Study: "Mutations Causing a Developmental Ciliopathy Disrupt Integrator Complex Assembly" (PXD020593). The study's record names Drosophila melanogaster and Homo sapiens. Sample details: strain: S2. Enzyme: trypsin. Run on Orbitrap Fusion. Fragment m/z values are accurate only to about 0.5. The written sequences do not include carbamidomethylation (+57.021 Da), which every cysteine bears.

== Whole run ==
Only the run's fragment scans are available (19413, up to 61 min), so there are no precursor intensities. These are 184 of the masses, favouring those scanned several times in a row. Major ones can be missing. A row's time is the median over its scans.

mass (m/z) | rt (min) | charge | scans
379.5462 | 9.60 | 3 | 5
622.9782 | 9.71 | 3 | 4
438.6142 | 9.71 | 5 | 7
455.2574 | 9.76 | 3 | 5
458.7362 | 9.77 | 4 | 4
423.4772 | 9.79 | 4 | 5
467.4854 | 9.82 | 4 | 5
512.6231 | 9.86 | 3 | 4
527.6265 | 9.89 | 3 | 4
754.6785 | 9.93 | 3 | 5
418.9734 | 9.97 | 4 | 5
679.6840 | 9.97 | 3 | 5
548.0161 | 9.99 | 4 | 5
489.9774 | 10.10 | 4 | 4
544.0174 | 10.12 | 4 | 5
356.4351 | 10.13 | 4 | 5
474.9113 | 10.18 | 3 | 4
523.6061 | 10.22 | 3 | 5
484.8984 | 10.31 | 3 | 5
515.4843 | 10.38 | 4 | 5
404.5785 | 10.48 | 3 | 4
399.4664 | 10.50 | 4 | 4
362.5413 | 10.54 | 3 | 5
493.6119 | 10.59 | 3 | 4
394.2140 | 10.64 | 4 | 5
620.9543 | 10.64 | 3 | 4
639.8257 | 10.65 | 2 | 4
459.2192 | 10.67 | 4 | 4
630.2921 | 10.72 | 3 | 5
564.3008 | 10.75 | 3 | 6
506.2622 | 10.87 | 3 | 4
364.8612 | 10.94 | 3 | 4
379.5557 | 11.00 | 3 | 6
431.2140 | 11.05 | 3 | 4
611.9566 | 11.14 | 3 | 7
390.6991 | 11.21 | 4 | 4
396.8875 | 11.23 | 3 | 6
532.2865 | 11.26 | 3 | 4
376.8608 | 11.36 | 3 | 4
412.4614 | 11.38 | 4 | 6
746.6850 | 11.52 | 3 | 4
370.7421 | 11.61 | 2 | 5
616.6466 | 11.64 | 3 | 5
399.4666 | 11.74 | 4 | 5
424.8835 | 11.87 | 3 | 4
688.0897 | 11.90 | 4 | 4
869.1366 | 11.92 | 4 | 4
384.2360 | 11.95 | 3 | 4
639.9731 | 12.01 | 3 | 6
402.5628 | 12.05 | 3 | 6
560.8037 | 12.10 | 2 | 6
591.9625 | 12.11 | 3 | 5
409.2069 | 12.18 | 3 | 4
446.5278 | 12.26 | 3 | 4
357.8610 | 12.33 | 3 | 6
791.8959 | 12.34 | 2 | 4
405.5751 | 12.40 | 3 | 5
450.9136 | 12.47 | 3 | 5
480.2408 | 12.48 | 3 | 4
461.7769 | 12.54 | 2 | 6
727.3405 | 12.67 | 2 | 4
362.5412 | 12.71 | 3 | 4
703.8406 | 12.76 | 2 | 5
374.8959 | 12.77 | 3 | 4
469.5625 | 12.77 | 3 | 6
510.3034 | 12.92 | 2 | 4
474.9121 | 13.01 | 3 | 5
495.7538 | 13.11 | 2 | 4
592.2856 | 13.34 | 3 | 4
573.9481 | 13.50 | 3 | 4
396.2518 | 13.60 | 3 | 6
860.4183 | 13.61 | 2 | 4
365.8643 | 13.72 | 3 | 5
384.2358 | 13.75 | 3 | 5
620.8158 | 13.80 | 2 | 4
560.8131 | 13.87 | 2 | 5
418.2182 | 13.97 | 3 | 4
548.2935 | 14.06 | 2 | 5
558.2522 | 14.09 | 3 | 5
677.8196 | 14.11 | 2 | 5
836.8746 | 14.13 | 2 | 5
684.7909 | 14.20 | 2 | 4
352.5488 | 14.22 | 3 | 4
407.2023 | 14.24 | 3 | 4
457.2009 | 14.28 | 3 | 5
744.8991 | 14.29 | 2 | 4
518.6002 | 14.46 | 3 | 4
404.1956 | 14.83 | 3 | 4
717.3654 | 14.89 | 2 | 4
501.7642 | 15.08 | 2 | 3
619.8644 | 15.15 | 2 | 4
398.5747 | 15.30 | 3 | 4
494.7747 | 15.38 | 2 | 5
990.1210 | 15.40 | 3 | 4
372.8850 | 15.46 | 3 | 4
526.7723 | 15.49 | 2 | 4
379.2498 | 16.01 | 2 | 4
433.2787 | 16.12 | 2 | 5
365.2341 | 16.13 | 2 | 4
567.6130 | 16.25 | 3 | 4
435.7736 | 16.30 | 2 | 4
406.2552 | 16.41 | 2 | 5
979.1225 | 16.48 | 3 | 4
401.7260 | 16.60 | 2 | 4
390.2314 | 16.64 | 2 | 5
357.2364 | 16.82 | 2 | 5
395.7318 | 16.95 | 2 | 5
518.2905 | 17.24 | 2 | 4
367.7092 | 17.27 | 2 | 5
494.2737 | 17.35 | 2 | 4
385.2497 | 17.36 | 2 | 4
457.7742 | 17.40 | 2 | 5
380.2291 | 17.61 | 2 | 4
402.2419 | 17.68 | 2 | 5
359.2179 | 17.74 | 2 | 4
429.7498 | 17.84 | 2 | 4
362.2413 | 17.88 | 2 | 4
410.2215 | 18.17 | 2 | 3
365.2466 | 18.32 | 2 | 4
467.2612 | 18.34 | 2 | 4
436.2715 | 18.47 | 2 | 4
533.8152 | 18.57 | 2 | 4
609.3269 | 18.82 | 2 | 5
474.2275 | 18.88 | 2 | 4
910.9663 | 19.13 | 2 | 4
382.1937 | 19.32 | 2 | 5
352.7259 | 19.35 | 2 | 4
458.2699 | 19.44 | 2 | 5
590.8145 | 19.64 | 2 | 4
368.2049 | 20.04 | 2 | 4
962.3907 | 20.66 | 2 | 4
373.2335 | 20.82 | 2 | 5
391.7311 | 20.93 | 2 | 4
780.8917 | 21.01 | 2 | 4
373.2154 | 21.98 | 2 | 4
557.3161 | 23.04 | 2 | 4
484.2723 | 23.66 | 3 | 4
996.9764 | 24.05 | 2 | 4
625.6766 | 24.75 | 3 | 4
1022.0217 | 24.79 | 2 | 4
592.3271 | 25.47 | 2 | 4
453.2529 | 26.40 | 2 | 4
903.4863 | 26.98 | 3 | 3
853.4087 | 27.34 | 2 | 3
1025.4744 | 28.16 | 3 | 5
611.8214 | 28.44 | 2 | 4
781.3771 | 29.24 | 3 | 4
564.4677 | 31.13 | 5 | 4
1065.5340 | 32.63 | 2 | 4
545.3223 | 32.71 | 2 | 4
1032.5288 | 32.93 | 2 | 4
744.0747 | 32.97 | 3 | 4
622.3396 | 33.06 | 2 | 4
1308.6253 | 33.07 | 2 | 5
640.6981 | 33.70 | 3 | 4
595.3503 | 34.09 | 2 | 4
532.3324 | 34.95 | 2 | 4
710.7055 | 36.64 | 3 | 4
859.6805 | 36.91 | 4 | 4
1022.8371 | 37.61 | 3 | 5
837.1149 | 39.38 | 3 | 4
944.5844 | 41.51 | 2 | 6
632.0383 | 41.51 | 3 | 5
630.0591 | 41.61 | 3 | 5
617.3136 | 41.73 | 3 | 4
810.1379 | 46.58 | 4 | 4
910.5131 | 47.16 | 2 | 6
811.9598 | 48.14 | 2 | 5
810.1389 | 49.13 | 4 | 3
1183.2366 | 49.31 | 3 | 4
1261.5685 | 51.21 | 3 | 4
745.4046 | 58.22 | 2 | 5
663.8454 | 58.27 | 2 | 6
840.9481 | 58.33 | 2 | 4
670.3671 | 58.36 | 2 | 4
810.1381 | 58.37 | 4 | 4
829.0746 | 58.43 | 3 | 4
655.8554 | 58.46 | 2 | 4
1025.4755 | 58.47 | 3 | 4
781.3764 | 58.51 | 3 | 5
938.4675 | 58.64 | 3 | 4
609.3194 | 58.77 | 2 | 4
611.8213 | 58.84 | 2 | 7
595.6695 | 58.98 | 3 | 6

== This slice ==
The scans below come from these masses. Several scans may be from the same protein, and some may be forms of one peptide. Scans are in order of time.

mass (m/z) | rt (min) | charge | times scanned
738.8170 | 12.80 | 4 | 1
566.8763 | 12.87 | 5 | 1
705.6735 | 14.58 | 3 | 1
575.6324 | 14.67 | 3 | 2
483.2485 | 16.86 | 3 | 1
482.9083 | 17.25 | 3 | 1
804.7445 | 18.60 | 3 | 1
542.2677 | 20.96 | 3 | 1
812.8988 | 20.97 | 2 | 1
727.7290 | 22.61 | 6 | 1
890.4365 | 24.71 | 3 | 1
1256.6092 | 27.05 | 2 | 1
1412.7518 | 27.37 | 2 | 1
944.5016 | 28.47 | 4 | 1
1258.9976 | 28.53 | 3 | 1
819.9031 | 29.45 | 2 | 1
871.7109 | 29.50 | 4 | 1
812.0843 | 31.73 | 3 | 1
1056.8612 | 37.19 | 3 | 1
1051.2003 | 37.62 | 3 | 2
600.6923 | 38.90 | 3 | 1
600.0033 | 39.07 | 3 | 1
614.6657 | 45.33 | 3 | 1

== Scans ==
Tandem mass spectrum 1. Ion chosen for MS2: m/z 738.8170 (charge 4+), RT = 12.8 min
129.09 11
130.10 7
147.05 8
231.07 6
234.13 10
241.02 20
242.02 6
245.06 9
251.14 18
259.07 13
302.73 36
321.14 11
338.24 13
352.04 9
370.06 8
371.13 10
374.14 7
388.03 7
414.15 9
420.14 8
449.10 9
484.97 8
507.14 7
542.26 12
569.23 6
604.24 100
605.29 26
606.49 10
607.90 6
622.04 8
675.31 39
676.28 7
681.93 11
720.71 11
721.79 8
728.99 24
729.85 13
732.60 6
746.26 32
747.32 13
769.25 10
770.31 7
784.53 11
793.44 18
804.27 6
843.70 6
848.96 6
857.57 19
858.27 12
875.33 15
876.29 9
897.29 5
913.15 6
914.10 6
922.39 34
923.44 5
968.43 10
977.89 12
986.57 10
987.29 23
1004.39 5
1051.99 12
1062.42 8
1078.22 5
What each peak is: nothing assigned
Likeliest peptide: no peptide assigned

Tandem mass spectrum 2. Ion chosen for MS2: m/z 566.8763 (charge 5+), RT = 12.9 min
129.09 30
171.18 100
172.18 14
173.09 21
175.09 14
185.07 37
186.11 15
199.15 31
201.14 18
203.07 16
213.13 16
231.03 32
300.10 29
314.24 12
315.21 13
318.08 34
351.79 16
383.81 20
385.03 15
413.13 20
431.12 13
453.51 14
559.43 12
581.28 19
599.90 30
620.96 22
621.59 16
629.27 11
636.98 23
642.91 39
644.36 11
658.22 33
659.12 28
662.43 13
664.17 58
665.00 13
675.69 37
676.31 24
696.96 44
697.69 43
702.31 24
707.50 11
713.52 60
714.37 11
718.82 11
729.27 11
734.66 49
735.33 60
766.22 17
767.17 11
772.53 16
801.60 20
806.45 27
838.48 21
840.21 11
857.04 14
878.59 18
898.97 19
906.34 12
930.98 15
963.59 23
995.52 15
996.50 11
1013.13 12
What each peak is: 175.09 [y(1) +R]; 766.22 [y(6)]; 383.81 [y(6)++]; 838.48 [y(13)++]; 559.43 [y(13)+++]; 930.98 [y(15)++ +GK]; 995.52 [y(16)++ +E]; 664.17 [y(16)+++]; 696.96 [y(17)+++ +V]; 772.53 [y(19)+++ +IL]; 801.60 [y(20)+++ +S]; 199.15 [b(2) +VV]; 314.24 [b(3) +D]; 171.18 [a(2)]; 315.21 [y(5)++ or b(6)++]; 629.27 [y(5) or b(6)]; 734.66 [y(18)+++ or b(19)+++]; 767.17 [y(6) 13C]
Likeliest peptide: VVDDSILVEGKHEERQDDHGHIM(+15.99)R
Confidence: confident

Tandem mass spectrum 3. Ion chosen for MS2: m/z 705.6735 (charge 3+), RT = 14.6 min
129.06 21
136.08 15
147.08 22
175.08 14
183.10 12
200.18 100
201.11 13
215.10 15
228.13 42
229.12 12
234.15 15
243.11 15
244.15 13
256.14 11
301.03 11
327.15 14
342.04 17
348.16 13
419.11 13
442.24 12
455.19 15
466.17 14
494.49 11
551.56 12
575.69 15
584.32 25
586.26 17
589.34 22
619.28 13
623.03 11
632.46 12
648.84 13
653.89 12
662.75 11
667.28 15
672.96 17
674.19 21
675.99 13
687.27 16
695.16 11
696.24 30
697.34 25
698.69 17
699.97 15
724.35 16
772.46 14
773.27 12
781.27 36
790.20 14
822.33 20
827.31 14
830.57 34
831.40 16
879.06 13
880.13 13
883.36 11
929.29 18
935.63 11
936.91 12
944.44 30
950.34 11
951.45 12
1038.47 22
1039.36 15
What each peak is: 147.08 [y(1) +K]; 234.15 [y(2) +S]; 348.16 [y(3) +N]; 419.11 [y(4) +A]; 619.28 [y(6) +SL]; 667.28 [y(13)++]; 724.35 [y(14)++ +N]; 781.27 [y(15)++ +N]; 830.57 [y(16)++ +V]; 944.44 [y(18)++ +NL]; 228.13 [b(2) +NI]; 342.04 [b(3) +N]; 455.19 [b(4) +L]; 129.06 [y(1)-H2O]; 696.24 [b(13)-H2O++]; 200.18 [a(2)]; 699.97 [precursor-H2O+++]
Likeliest peptide: NINLVNNSSNSHDSSLANSK
Confidence: confident

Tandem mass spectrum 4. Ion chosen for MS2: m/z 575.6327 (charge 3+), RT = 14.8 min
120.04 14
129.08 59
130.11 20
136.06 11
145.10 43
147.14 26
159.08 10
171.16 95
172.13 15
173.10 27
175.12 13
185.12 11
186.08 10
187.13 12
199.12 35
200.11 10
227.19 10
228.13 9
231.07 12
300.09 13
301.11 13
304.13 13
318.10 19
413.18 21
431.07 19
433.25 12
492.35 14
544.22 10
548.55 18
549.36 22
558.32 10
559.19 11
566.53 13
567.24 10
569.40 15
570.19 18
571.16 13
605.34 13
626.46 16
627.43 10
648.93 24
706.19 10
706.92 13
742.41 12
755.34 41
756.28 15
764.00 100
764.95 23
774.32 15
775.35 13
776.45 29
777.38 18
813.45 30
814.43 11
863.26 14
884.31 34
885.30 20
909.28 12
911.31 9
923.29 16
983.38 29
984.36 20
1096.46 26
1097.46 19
What each peak is: 175.12 [y(1) +R]; 304.13 [y(2) +E]; 570.19 [y(4) +HE]; 755.34 [y(6) +GK]; 884.31 [y(7) +E]; 983.38 [y(8) +V]; 492.35 [y(8)++]; 1096.46 [y(9) +L]; 605.34 [y(10)++ +I]; 648.93 [y(11)++ +S]; 706.19 [y(12)++ +D]; 764.00 [y(13)++ +D]; 813.45 [y(14)++ +V]; 199.12 [b(2) +VV]; 742.41 [b(7)]; 171.16 [a(2)]; 756.28 [y(6) 13C]; 885.30 [y(7) 13C]; 984.36 [y(8) 13C]; 1097.46 [y(9) 13C]
Likeliest peptide: VVDDSILVEGKHEER
Confidence: confident

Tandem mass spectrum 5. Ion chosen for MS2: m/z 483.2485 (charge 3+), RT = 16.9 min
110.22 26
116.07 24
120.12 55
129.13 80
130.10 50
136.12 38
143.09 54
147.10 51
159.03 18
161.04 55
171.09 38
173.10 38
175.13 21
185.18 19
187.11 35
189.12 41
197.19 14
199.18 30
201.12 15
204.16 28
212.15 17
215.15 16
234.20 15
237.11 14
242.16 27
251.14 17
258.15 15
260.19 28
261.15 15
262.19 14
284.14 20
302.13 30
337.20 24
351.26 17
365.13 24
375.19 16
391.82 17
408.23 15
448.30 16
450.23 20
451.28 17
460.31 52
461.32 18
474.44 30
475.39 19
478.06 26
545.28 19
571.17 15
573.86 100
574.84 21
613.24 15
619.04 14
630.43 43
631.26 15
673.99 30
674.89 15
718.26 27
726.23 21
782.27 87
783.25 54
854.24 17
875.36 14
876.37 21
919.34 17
What each peak is: 147.10 [y(1) +K]; 204.16 [y(2) +G]; 351.26 [y(3) +F]; 408.23 [y(4) +G]; 571.17 [y(5) +Y]; 782.27 [y(7) +PN]; 391.82 [y(7)++]; 919.34 [y(8) +H]; 460.31 [y(8)++]; 545.28 [y(10)++ +AV]; 573.86 [y(11)++ +G]; 630.43 [y(12)++ +I]; 673.99 [y(13)++ +S]; 189.12 [b(2) +TS]; 302.13 [b(3) +I]; 129.13 [y(1)-H2O]; 187.11 [y(2)-NH3]; 171.09 [b(2)-H2O]; 284.14 [b(3)-H2O]; 161.04 [a(2)]; 120.12 [imm F]; 136.12 [imm Y]; 783.25 [y(7) 13C]
Likeliest peptide: TSIGAVHPNYGFGK
Confidence: confident

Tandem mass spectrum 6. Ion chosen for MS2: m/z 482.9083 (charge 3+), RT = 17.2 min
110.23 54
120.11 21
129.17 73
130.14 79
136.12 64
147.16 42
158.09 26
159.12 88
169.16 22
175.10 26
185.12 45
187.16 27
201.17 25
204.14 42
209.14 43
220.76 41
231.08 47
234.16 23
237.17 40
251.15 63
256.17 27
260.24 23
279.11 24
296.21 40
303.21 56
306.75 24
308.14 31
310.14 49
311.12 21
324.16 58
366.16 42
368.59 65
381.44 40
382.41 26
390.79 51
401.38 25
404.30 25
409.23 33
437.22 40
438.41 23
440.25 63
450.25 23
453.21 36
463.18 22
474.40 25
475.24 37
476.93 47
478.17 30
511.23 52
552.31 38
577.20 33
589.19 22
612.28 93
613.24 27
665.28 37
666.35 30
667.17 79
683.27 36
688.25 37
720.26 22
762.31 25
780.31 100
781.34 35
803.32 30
What each peak is: 147.16 [y(1) +K]; 204.14 [y(2) +G]; 303.21 [y(3) +V]; 440.25 [y(4) +H]; 511.23 [y(5) +A]; 256.17 [y(5)++]; 612.28 [y(6) +T]; 306.75 [y(6)++]; 683.27 [y(7) +A]; 780.31 [y(8) +P]; 390.79 [y(8)++]; 552.31 [y(10)++ +HW]; 231.08 [b(2) +N(+0.98)D]; 667.17 [b(5) +IHW]; 187.16 [y(2)-NH3]; 463.18 [b(4)-H2O]; 476.93 [precursor-H2O+++]; 110.23 [imm H]; 159.12 [imm W]; 613.24 [y(6) 13C]; 781.34 [y(8) 13C]
Likeliest peptide: N(+0.98)DIHWPATAHVGK
Confidence: confident

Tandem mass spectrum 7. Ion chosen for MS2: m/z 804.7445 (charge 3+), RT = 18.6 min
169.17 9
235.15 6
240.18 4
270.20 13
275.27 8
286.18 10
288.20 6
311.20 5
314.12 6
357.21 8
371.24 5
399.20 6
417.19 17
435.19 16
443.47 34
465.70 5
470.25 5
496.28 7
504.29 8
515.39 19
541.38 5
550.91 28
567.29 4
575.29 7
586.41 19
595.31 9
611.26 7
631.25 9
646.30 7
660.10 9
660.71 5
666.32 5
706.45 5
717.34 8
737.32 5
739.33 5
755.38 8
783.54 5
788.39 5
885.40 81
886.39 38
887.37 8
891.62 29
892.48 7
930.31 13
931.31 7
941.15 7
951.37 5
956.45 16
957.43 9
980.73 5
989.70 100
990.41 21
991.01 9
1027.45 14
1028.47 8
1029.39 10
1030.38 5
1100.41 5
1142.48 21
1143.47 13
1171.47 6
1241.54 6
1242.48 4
What each peak is: nothing assigned
Likeliest peptide: no confident match

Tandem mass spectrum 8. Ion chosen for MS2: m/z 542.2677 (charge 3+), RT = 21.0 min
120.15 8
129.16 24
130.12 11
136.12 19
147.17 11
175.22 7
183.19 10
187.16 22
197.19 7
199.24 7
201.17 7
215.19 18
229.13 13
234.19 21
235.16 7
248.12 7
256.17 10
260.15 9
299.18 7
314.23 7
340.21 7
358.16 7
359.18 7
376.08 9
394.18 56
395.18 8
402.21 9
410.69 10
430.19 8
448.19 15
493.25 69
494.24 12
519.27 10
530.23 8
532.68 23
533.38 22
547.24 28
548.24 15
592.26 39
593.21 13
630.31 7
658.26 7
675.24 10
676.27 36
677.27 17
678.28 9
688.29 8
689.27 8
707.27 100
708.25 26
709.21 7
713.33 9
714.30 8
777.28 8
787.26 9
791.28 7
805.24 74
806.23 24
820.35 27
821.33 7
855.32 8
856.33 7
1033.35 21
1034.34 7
What each peak is: 147.17 [y(1) +K]; 234.19 [y(2) +S]; 394.18 [y(3) +C]; 493.25 [y(4) +V]; 592.26 [y(5) +V]; 707.27 [y(6) +D]; 820.35 [y(7) +I]; 410.69 [y(7)++]; 675.24 [y(12)++]; 448.19 [b(4)]; 547.24 [b(5) +V]; 676.27 [b(6) +E]; 805.24 [b(7) +E]; 1033.35 [b(9) +ID]; 376.08 [y(3)-H2O]; 689.27 [y(6)-H2O]; 430.19 [b(4)-H2O]; 530.23 [b(5)-NH3]; 658.26 [b(6)-H2O]; 248.12 [a(2)]; 519.27 [a(5)]; 120.15 [imm F]; 395.18 [y(3) 13C]; 494.24 [y(4) 13C]; 593.21 [y(5) 13C]; 677.27 [b(6) 13C]; 708.25 [y(6) 13C]; 806.23 [b(7) 13C]; 821.33 [y(7) 13C]; 1034.34 [b(9) 13C]
Likeliest peptide: KFGDVEEIDVVCSK
Confidence: confident

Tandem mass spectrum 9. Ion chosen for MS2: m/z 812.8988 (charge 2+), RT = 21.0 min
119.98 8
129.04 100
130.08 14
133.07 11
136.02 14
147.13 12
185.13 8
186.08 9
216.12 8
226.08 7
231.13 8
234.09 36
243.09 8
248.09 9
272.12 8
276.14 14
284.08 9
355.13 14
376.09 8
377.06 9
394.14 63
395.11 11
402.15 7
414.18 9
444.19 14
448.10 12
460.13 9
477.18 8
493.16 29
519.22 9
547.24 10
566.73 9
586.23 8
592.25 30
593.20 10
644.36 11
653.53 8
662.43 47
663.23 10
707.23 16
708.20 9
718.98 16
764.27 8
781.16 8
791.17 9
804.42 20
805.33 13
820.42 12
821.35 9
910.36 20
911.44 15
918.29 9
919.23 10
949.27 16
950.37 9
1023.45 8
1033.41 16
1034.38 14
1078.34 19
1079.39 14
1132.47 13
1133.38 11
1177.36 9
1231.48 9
The same neutral mass as scan 8, in a different charge state and at about the same time. Shared peaks include scan 8's b(9), y(1), y(2), y(3), y(4), y(5), y(6) and y(7).
What each peak is: 147.13 [y(1) +K]; 234.09 [y(2) +S]; 394.14 [y(3) +C]; 493.16 [y(4) +V]; 592.25 [y(5) +V]; 707.23 [y(6) +D]; 820.42 [y(7) +I]; 949.27 [y(8) +E]; 1078.34 [y(9) +E]; 1177.36 [y(10) +V]; 276.14 [b(2) +KF]; 448.10 [b(4) +GD]; 547.24 [b(5) +V]; 918.29 [b(8) +EEI]; 1033.41 [b(9) +D]; 1132.47 [b(10) +V]; 566.73 [b(10)++]; 1231.48 [b(11) +V]; 129.04 [y(1)-H2O]; 216.12 [y(2)-H2O]; 376.09 [y(3)-H2O]; 377.06 [y(3)-NH3]; 248.09 [a(2)]; 519.22 [a(5)]; 119.98 [imm F]; 395.11 [y(3) 13C]; 593.20 [y(5) 13C]; 708.20 [y(6) 13C]; 950.37 [y(8) 13C]; 1079.39 [y(9) 13C]; 1133.38 [b(10) 13C]
Likeliest peptide: KFGDVEEIDVVCSK
Confidence: confident

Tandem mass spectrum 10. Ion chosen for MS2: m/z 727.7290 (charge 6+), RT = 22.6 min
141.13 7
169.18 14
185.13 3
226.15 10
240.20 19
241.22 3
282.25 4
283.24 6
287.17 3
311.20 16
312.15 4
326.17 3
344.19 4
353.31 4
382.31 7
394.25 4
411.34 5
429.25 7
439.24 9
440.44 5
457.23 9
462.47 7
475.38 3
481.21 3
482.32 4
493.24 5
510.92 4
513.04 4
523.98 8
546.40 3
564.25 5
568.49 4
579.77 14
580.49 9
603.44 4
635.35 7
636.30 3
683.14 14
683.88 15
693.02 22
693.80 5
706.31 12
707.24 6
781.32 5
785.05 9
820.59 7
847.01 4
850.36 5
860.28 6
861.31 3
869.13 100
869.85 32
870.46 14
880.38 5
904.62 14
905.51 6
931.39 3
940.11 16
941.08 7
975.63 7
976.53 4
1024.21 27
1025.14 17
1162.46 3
What each peak is: nothing assigned
Likeliest peptide: no peptide assigned

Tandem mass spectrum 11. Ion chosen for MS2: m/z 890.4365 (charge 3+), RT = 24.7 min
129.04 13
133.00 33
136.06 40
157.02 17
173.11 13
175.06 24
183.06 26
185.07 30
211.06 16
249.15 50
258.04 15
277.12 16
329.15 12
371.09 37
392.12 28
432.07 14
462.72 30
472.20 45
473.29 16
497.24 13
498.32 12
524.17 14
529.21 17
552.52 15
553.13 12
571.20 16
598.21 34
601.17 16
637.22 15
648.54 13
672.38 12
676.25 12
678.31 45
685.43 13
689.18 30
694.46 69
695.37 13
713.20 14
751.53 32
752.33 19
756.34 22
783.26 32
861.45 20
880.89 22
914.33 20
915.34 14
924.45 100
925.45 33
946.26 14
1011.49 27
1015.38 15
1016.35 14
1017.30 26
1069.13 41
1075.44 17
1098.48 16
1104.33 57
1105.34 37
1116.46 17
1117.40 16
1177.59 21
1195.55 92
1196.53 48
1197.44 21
What each peak is: 175.06 [y(1) +R]; 472.20 [y(4) +LAL]; 571.20 [y(5) +V]; 756.34 [y(7) +GQ]; 924.45 [y(9) +PA]; 462.72 [y(9)++]; 1011.49 [y(10) +S]; 1098.48 [y(11) +S]; 1195.55 [y(12) +P]; 598.21 [y(12)++]; 678.31 [y(13)++ +C]; 783.26 [y(15)++ +PI]; 529.21 [b(5)]; 689.18 [b(6) +C]; 946.26 [b(8) +PC]; 1017.30 [b(9) +A]; 1104.33 [b(10) +S]; 552.52 [b(10)++]; 601.17 [b(11)++ +P]; 157.02 [y(1)-H2O]; 1177.59 [y(12)-H2O]; 129.04 [a(1)]; 329.15 [a(3)]; 473.29 [y(4) 13C]; 925.45 [y(9) 13C]; 1105.34 [b(10) 13C]; 1196.53 [y(12) 13C]
Likeliest peptide: RSIN(+0.98)GCPCASPICPSSPAGQVLALR
Confidence: probable

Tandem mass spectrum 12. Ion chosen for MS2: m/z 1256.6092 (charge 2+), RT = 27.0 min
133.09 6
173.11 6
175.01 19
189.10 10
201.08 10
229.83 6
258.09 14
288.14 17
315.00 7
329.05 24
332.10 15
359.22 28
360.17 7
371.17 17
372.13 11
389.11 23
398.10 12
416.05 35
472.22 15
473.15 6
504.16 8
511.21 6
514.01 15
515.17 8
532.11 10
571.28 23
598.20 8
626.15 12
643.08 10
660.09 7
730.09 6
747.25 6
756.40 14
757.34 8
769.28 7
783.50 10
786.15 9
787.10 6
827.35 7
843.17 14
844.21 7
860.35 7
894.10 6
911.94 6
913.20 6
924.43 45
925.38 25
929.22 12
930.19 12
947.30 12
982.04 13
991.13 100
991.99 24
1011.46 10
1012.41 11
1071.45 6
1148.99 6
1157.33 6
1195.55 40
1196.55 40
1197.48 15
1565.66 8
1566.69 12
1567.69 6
Relative to scan 11, the neutral mass is about 157.08 Da lighter. Shared peaks include scan 11's y(4), y(5), y(7), y(9), y(10), y(12), y(12)++ and y(15)++. Shifted by that mass: scan 11's b(5) to 372.13 (b(4) here), b(6) to 532.11 (b(5) here), b(9) to 860.35 (b(8) here), b(10) to 947.30 (b(9) here).
What each peak is: 175.01 [y(1) +R]; 288.14 [y(2) +L]; 359.22 [y(3) +A]; 472.22 [y(4) +L]; 571.28 [y(5) +V]; 756.40 [y(7) +GQ]; 827.35 [y(8) +A]; 924.43 [y(9) +P]; 1011.46 [y(10) +S]; 1195.55 [y(12) +PS]; 598.20 [y(12)++]; 1565.66 [y(15) +PIC]; 783.50 [y(15)++]; 991.13 [y(19)++]; 1071.45 [y(20)++ +C]; 201.08 [b(2) +SI]; 315.00 [b(3) +N]; 372.13 [b(4) +G]; 532.11 [b(5) +C]; 860.35 [b(8) +PCA]; 947.30 [b(9) +S]; 1157.33 [b(11) +PI]; 982.04 [y(19)-H2O++]; 514.01 [b(5)-H2O]; 843.17 [b(8)-NH3]; 929.22 [b(9)-H2O]; 930.19 [b(9)-NH3]; 173.11 [a(2)]; 504.16 [a(5)]; 360.17 [y(3) 13C]; 473.15 [y(4) 13C]; 757.34 [y(7) 13C]; 844.21 [b(8)-NH3 13C]; 925.38 [y(9) 13C]
Likeliest peptide: SINGCPCASPICPSSPAGQVLALR
Confidence: confident

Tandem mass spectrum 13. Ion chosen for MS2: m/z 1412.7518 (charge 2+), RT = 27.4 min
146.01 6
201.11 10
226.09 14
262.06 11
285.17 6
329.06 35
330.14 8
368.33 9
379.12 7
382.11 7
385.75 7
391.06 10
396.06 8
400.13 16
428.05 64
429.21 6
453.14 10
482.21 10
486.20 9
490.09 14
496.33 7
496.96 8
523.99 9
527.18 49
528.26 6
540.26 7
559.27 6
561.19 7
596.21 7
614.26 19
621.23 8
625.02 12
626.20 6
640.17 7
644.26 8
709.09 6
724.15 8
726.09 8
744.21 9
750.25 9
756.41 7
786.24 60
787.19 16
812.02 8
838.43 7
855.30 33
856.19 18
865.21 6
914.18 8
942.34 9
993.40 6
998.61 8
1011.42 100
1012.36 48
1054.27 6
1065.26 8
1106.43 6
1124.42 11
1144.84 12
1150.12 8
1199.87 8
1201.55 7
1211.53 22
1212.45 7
What each peak is: 262.06 [y(2) +DK]; 391.06 [y(3) +E]; 490.09 [y(4) +V]; 561.19 [y(5) +A]; 786.24 [y(7) +PQ]; 1011.42 [y(9) +PK]; 1124.42 [y(10) +I]; 1211.53 [y(11) +S]; 201.11 [b(2) +AE]; 329.06 [b(3) +Q]; 428.05 [b(4) +V]; 527.18 [b(5) +V]; 614.26 [b(6) +S]; 855.30 [b(8) +QL]; 942.34 [b(9) +S]; 1201.55 [b(12) +SDG]; 993.40 [y(9)-H2O]; 596.21 [b(6)-H2O]; 724.15 [b(7)-H2O]; 838.43 [b(8)-NH3]; 400.13 [a(4)]; 429.21 [b(4) 13C]; 528.26 [b(5) 13C]; 787.19 [y(7) 13C]; 856.19 [b(8) 13C]; 1012.36 [y(9) 13C]; 1212.45 [y(11) 13C]
Likeliest peptide: AEQVVSQLSSDGVLTVSIPKPQAVEDK
Confidence: confident

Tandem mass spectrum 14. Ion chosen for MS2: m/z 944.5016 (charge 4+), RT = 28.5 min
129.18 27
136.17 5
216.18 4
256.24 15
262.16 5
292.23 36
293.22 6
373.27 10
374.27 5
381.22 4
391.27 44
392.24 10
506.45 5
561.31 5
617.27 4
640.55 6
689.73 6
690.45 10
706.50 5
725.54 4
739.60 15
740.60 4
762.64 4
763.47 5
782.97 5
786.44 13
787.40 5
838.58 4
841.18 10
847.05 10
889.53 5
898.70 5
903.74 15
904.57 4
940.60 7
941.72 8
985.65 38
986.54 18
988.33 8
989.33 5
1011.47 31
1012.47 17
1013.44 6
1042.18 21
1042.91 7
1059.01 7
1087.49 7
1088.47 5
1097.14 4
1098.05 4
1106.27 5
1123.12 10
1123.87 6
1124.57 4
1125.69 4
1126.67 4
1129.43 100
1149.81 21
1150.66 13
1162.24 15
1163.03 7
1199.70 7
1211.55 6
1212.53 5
Against scan 13, this peptide measures about 950.49 Da heavier. Recurring here: scan 13's y(2), y(5), y(7), y(9), y(10) and y(11).
What each peak is: 262.16 [y(2) +DK]; 561.31 [y(5) +AVE]; 786.44 [y(7) +PQ]; 1011.47 [y(9) +PK]; 506.45 [y(9)++]; 1124.57 [y(10) +I]; 1211.55 [y(11) +S]; 706.50 [y(13)++ +TV]; 841.18 [y(16)++ +GVL]; 898.70 [y(17)++ +D]; 985.65 [y(19)++ +SS]; 1042.18 [y(20)++ +L]; 1106.27 [y(21)++ +Q]; 1149.81 [y(22)++ +S]; 1162.24 [y(33)+++]; 292.23 [b(2) +YK]; 640.55 [b(11)++]; 739.60 [b(13)++ +VV]; 847.05 [b(15)++ +SQ]; 903.74 [b(16)++ +L]; 129.18 [y(1)-H2O]; 889.53 [y(17)-H2O++]; 373.27 [b(3)-H2O]; 391.27 [b(3) or y(3)]; 1123.12 [y(32)-H2O+++ or b(32)-H2O+++]; 787.40 [y(7) 13C]; 1012.47 [y(9) 13C]; 1212.53 [y(11) 13C]
Likeliest peptide: YKVPDGYKAEQVVSQLSSDGVLTVSIPKPQAVEDK
Confidence: confident

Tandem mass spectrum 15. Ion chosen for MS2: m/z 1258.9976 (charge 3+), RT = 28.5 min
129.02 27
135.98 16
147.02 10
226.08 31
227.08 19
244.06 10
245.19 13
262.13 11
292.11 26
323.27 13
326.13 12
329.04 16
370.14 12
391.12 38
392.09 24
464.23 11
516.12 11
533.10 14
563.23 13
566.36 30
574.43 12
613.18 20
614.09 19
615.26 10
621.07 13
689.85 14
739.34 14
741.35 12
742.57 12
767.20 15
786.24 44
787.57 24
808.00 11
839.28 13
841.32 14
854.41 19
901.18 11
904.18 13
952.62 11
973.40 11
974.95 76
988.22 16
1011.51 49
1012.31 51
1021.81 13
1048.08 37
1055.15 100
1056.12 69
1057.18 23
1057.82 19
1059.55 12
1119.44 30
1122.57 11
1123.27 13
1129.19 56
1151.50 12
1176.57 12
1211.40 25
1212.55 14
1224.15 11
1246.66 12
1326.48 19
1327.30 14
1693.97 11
Same neutral mass as scan 14, at another charge and at about the same time. Recurring here: scan 14's b(2), b(13)++, y(2), y(7) and y(9).
What each peak is: 147.02 [y(1) +K]; 262.13 [y(2) +D]; 786.24 [y(7)]; 1011.51 [y(9) +PK]; 292.11 [b(2) +YK]; 1151.50 [b(10)]; 689.85 [b(12)++ +QV]; 739.34 [b(13)++ +V]; 1048.08 [b(19)++]; 1326.48 [b(25)++]; 129.02 [y(1)-H2O]; 244.06 [y(2)-H2O]; 1224.15 [b(23)-H2O++]; 391.12 [y(3) or b(3)]; 1129.19 [y(32)+++ or b(32)+++]; 135.98 [imm Y]
Likeliest peptide: YKVPDGYKAEQVVSQLSSDGVLTVSIPKPQAVEDK
Confidence: probable

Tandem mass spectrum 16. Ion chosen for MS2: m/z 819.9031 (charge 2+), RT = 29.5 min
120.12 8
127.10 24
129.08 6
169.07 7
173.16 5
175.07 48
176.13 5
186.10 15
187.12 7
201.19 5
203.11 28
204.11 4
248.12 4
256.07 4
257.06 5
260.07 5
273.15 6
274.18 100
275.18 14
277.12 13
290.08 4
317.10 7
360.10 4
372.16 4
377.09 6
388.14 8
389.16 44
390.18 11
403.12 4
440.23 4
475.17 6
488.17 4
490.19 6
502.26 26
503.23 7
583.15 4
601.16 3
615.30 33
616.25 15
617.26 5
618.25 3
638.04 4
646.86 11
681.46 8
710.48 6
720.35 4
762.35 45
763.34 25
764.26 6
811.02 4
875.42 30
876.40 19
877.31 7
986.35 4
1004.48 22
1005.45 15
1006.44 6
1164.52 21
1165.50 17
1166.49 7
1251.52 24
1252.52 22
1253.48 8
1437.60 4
What each peak is: 274.18 [y(2) +VR]; 389.16 [y(3) +D]; 502.26 [y(4) +I]; 615.30 [y(5) +L]; 762.35 [y(6) +F]; 875.42 [y(7) +L]; 1004.48 [y(8) +E]; 1164.52 [y(9) +C]; 1251.52 [y(10) +S]; 203.11 [b(2) +AM]; 260.07 [b(3) +G]; 388.14 [b(4) +Q]; 475.17 [b(5) +S]; 877.31 [b(8) +CEL]; 256.07 [y(2)-H2O]; 257.06 [y(2)-NH3]; 372.16 [y(3)-NH3]; 681.46 [y(11)-H2O++]; 360.10 [a(4)]; 175.07 [y(1) or a(2)]; 811.02 [precursor-H2O++]; 120.12 [imm F]; 390.18 [y(3) 13C]; 503.23 [y(4) 13C]; 616.25 [y(5) 13C]; 763.34 [y(6) 13C]; 876.40 [y(7) 13C]; 1005.45 [y(8) 13C]; 1165.50 [y(9) 13C]; 1252.52 [y(10) 13C]
Likeliest peptide: AMGQSCELFLIDVR
Confidence: confident

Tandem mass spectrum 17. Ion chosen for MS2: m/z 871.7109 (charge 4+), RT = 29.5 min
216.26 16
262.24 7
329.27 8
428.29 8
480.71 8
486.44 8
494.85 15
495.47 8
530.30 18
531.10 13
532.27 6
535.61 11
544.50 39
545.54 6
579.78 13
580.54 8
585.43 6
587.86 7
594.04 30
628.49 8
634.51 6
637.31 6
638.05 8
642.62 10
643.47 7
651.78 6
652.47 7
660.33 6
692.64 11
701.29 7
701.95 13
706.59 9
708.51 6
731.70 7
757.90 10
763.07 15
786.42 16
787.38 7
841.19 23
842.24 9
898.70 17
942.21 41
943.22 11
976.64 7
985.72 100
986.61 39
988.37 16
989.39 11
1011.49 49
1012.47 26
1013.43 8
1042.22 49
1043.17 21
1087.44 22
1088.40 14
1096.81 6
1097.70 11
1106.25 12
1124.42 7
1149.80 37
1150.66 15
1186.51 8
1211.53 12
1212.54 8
Relative to scan 15, the neutral mass is about 291.16 Da lighter. Recurring here: that scan's y(2), y(7) and y(9). Shifted by that mass, divided by the ion's charge: that scan's b(12)++ to 544.50 (b(10)++ here), b(13)++ to 594.04 (b(11)++ here).
What each peak is: 262.24 [y(2) +DK]; 786.42 [y(7)]; 1011.49 [y(9) +PK]; 1124.42 [y(10) +I]; 1211.53 [y(11) +S]; 706.59 [y(13)++ +TV]; 763.07 [y(14)++ +L]; 841.19 [y(16)++ +GV]; 898.70 [y(17)++ +D]; 985.72 [y(19)++ +SS]; 1042.22 [y(20)++ +L]; 1106.25 [y(21)++ +Q]; 1149.80 [y(22)++ +S]; 660.33 [b(6)]; 988.37 [b(9) +AEQ]; 494.85 [b(9)++]; 544.50 [b(10)++ +V]; 1186.51 [b(11) +V]; 594.04 [b(11)++]; 637.31 [b(12)++ +S]; 701.29 [b(13)++ +Q]; 757.90 [b(14)++ +L]; 976.64 [y(19)-H2O++]; 628.49 [y(18)+++ or b(12)-H2O++]; 942.21 [y(18)++ or y(27)+++]; 1087.44 [b(10) or b(21)++]; 787.38 [y(7) 13C]; 989.39 [b(9) 13C]; 1012.47 [y(9) 13C]; 1212.54 [y(11) 13C]
Likeliest peptide: VPDGYKAEQVVSQLSSDGVLTVSIPKPQAVEDK
Confidence: confident

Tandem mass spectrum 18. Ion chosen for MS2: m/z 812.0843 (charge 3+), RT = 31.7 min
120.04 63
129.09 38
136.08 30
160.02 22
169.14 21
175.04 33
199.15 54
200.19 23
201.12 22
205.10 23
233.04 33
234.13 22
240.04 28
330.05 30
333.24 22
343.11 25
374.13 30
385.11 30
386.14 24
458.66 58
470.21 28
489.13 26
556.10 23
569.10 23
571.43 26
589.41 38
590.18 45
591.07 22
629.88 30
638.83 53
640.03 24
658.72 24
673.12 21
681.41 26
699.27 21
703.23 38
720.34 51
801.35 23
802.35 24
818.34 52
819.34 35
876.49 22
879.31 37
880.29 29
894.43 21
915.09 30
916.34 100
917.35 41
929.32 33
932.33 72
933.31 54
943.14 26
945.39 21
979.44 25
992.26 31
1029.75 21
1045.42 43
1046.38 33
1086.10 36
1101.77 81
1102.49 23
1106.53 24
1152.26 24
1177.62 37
What each peak is: 175.04 [y(1) +R]; 374.13 [y(3) +AQ]; 489.13 [y(4) +D]; 590.18 [y(5) +T]; 703.23 [y(6) +L]; 818.34 [y(7) +D]; 932.33 [y(8) +N]; 1045.42 [y(9) +L]; 979.44 [y(17)++]; 1029.75 [y(18)++ +T]; 1101.77 [y(20)++ +SG]; 1152.26 [y(21)++ +T]; 233.04 [b(2) +MT]; 1177.62 [b(11)]; 589.41 [b(11)++]; 638.83 [b(12)++ +V]; 801.35 [y(7)-NH3]; 205.10 [a(2)]; 120.04 [imm F]; 591.07 [y(5) 13C]; 819.34 [y(7) 13C]; 933.31 [y(8) 13C]; 1046.38 [y(9) 13C]
Likeliest peptide: MTSGTFRPLGEVILNDLTDAQR
Confidence: confident

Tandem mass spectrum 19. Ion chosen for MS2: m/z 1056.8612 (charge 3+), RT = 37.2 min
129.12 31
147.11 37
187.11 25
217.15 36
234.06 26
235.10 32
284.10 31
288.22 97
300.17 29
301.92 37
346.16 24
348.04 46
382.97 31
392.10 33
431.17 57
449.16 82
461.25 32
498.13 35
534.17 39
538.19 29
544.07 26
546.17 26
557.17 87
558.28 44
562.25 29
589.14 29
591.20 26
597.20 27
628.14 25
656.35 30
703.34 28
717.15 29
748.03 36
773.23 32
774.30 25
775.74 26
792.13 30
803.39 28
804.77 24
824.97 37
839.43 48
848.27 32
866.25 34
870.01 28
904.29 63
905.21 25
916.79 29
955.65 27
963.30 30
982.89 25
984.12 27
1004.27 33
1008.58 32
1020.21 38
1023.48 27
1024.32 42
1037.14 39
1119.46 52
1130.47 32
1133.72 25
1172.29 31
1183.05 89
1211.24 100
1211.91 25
What each peak is: 288.22 [y(2) +IR]; 589.14 [y(4) +WD]; 773.23 [y(6) +AI]; 1172.29 [y(10)]; 792.13 [y(14)++]; 848.27 [y(15)++ +I]; 955.65 [y(17)++ +TI]; 1020.21 [y(18)++ +E]; 1183.05 [y(21)++ +PLD]; 1211.24 [y(22)++ +G]; 870.01 [y(23)+++ +W]; 301.92 [b(3) +ITS]; 449.16 [b(4) +M(+15.99)]; 562.25 [b(5) +L]; 1130.47 [b(10)]; 544.07 [b(5)-H2O]; 187.11 [a(2)]; 1133.72 [y(20)++ or b(21)-NH3++]
Likeliest peptide: ITSM(+15.99)LWGPLDETIITGHDN(+0.98)GNIAIWDIR
Confidence: possible
Other possibilities: ITSM(+15.99)LWGPLDETIITGHDNGN(+0.98)IAIWDIR, unlikely

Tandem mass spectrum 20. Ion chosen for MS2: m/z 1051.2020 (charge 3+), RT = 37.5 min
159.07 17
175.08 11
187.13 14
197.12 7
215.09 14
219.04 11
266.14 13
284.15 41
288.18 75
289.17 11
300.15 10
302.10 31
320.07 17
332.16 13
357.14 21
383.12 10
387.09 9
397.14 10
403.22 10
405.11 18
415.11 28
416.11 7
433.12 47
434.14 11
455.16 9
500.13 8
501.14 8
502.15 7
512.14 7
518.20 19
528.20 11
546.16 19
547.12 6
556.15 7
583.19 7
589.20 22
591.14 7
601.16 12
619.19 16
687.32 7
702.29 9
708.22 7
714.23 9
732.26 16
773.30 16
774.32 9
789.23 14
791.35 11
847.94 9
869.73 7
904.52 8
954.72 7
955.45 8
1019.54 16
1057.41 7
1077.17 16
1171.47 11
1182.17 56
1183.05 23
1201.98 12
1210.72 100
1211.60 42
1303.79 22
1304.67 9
What each peak is: 175.08 [y(1) +R]; 288.18 [y(2) +I]; 403.22 [y(3) +D]; 589.20 [y(4) +W]; 702.29 [y(5) +I]; 773.30 [y(6) +A]; 387.09 [y(6)++]; 1057.41 [y(9) +GNI]; 1171.47 [y(10) +N]; 791.35 [y(14)++]; 847.94 [y(15)++ +I]; 904.52 [y(16)++ +I]; 955.45 [y(17)++ +T]; 1019.54 [y(18)++ +E]; 1077.17 [y(19)++ +D]; 1182.17 [y(21)++ +PL]; 1210.72 [y(22)++ +G]; 1303.79 [y(23)++ +W]; 869.73 [y(23)+++]; 215.09 [b(2) +IT]; 302.10 [b(3) +S]; 433.12 [b(4) +M]; 546.16 [b(5) +L]; 732.26 [b(6) +W]; 789.23 [b(7) +G]; 197.12 [b(2)-H2O]; 284.15 [b(3)-H2O]; 415.11 [b(4)-H2O]; 528.20 [b(5)-H2O]; 714.23 [b(6)-H2O]; 187.13 [a(2)]; 405.11 [a(4)]; 518.20 [a(5)]; 159.07 [imm W]; 416.11 [b(4)-H2O 13C]; 434.14 [b(4) 13C]; 547.12 [b(5) 13C]; 774.32 [y(6) 13C]
Likeliest peptide: ITSMLWGPLDETIITGHDNGNIAIWDIR
Confidence: confident

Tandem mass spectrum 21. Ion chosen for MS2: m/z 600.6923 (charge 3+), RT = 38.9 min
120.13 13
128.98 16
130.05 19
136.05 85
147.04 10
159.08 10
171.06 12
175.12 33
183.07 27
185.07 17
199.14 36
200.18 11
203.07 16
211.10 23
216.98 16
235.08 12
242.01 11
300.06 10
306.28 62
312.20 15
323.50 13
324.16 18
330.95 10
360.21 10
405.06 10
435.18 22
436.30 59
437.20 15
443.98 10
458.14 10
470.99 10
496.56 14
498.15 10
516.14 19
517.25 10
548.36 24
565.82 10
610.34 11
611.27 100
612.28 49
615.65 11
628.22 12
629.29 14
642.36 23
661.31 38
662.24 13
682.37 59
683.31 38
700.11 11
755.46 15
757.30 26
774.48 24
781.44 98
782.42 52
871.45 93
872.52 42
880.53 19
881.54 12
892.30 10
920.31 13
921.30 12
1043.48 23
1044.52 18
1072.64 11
What each peak is: 175.12 [y(1) +R]; 611.27 [y(5)]; 306.28 [y(5)++]; 682.37 [y(6) +A]; 781.44 [y(7) +V]; 880.53 [y(8) +V]; 1043.48 [y(9) +Y]; 203.07 [b(2) +TT]; 516.14 [b(5) +EAL]; 629.29 [b(6) +L]; 757.30 [b(7) +Q]; 920.31 [b(8) +Y]; 185.07 [b(2)-H2O]; 498.15 [b(5)-H2O]; 136.05 [imm Y]; 612.28 [y(5) 13C]; 782.42 [y(7) 13C]; 881.54 [y(8) 13C]; 1044.52 [y(9) 13C]
Likeliest peptide: TTEALLQYVVAPLILR
Confidence: confident

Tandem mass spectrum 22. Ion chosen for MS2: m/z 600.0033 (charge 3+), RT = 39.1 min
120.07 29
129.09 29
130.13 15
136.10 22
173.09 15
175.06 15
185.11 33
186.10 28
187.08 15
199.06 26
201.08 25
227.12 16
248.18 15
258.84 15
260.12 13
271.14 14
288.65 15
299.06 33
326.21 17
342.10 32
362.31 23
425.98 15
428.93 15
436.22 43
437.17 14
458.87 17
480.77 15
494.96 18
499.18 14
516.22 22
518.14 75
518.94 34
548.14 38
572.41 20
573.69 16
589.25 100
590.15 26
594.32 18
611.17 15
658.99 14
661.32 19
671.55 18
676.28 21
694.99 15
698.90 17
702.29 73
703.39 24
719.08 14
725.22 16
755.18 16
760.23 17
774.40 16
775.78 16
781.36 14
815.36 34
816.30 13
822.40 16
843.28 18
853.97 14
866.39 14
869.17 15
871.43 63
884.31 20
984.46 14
What each peak is: 518.14 [y(6)]; 589.25 [y(7) +A]; 702.29 [y(8) +L]; 815.36 [y(9) +L]; 299.06 [b(3) +NAL]; 884.31 [b(8)]; 719.08 [b(14)++]; 271.14 [a(3)]; 499.18 [a(5)]; 590.15 [y(7) 13C]; 703.39 [y(8) 13C]; 816.30 [y(9) 13C]
Likeliest peptide: NALLDVEEVLLAGVGTGK
Confidence: confident

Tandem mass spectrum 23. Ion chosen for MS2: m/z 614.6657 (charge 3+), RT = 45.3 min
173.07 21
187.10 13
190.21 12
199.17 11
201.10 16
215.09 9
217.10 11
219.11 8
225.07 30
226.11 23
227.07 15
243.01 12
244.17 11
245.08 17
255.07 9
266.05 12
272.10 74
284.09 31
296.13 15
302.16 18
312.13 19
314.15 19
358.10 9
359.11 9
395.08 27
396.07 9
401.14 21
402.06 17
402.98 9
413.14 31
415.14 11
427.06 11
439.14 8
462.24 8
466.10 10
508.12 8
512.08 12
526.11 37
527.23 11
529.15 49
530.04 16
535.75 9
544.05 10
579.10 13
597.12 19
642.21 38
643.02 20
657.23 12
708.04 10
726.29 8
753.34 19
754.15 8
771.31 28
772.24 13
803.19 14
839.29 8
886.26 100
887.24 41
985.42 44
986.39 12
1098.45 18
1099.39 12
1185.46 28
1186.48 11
What each peak is: 272.10 [y(2) +PR]; 401.14 [y(3) +E]; 201.10 [y(3)++]; 529.15 [y(4) +Q]; 642.21 [y(5) +L]; 771.31 [y(6) +E]; 886.26 [y(7) +D]; 985.42 [y(8) +V]; 1098.45 [y(9) +L]; 1185.46 [y(10) +S]; 243.01 [b(2) +(+42.01)-SL]; 544.05 [b(5) +STL]; 657.23 [b(6) +L]; 255.07 [y(2)-NH3]; 225.07 [b(2)-H2O]; 312.13 [b(3)-H2O]; 413.14 [b(4)-H2O]; 526.11 [b(5)-H2O]; 726.29 [b(7)-H2O]; 215.09 [a(2)]; 527.23 [b(5)-H2O 13C]; 530.04 [y(4) 13C]; 643.02 [y(5) 13C]; 772.24 [y(6) 13C]; 887.24 [y(7) 13C]; 986.39 [y(8) 13C]; 1099.39 [y(9) 13C]; 1186.48 [y(10) 13C]
Likeliest peptide: (+42.01)-SLSTLLSLVDELQEPR
Confidence: confident

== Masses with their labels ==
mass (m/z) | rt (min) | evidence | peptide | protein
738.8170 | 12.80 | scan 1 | unlabelled | -
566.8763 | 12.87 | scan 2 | VVDDSILVEGKHEERQDDHGHIM(+15.99)R | Hsp26
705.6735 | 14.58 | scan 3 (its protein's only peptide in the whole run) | NINLVNNSSNSHDSSLANSK | Set1 (rests on one peptide)
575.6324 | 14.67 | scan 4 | VVDDSILVEGKHEER | Hsp26
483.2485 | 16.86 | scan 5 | TSIGAVHPNYGFGK | Myb
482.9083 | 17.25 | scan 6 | N(+0.98)DIHWPATAHVGK | Hsp26
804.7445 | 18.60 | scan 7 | unlabelled | -
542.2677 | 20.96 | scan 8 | KFGDVEEIDVVCSK | mod
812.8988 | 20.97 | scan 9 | KFGDVEEIDVVCSK | mod
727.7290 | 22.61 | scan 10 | unlabelled | -
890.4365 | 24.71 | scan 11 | RSIN(+0.98)GCPCASPICPSSPAGQVLALR | Hsp26
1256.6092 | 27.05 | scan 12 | SINGCPCASPICPSSPAGQVLALR | Hsp26
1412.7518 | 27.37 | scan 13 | AEQVVSQLSSDGVLTVSIPKPQAVEDK | Hsp26
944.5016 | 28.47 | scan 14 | YKVPDGYKAEQVVSQLSSDGVLTVSIPKPQAVEDK | Hsp26
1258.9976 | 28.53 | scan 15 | YKVPDGYKAEQVVSQLSSDGVLTVSIPKPQAVEDK | Hsp26
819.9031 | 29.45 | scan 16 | AMGQSCELFLIDVR | eIF3i
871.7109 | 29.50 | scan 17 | VPDGYKAEQVVSQLSSDGVLTVSIPKPQAVEDK | Hsp26
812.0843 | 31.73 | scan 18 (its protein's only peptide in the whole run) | MTSGTFRPLGEVILNDLTDAQR | EG:171E4.4 (rests on one peptide)
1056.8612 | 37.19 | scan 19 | ITSM(+15.99)LWGPLDETIITGHDN(+0.98)GNIAIWDIR (uncertain) | eIF3i, if the peptide is right
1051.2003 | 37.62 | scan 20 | ITSMLWGPLDETIITGHDNGNIAIWDIR | eIF3i
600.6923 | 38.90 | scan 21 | TTEALLQYVVAPLILR | MED24
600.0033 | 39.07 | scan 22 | NALLDVEEVLLAGVGTGK | ush
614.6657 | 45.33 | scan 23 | (+42.01)-SLSTLLSLVDELQEPR | Hsp26

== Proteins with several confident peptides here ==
- Scans 2, 4, 6, 11, 12, 13, 14, 15, 17 and 23: 9 peptides of Heat shock protein 26 (Hsp26, P02517). These scans cover residues 2-17, 43-67, 74-86, 107-130 and 136-170 of its 208 residues.
- Scans 16 and 20: 2 peptides of Eukaryotic translation initiation factor 3 subunit I (eIF3i, O02195). These scans cover residues 115-128 and 150-177 of its 326 residues. Scan 19 may belong here too.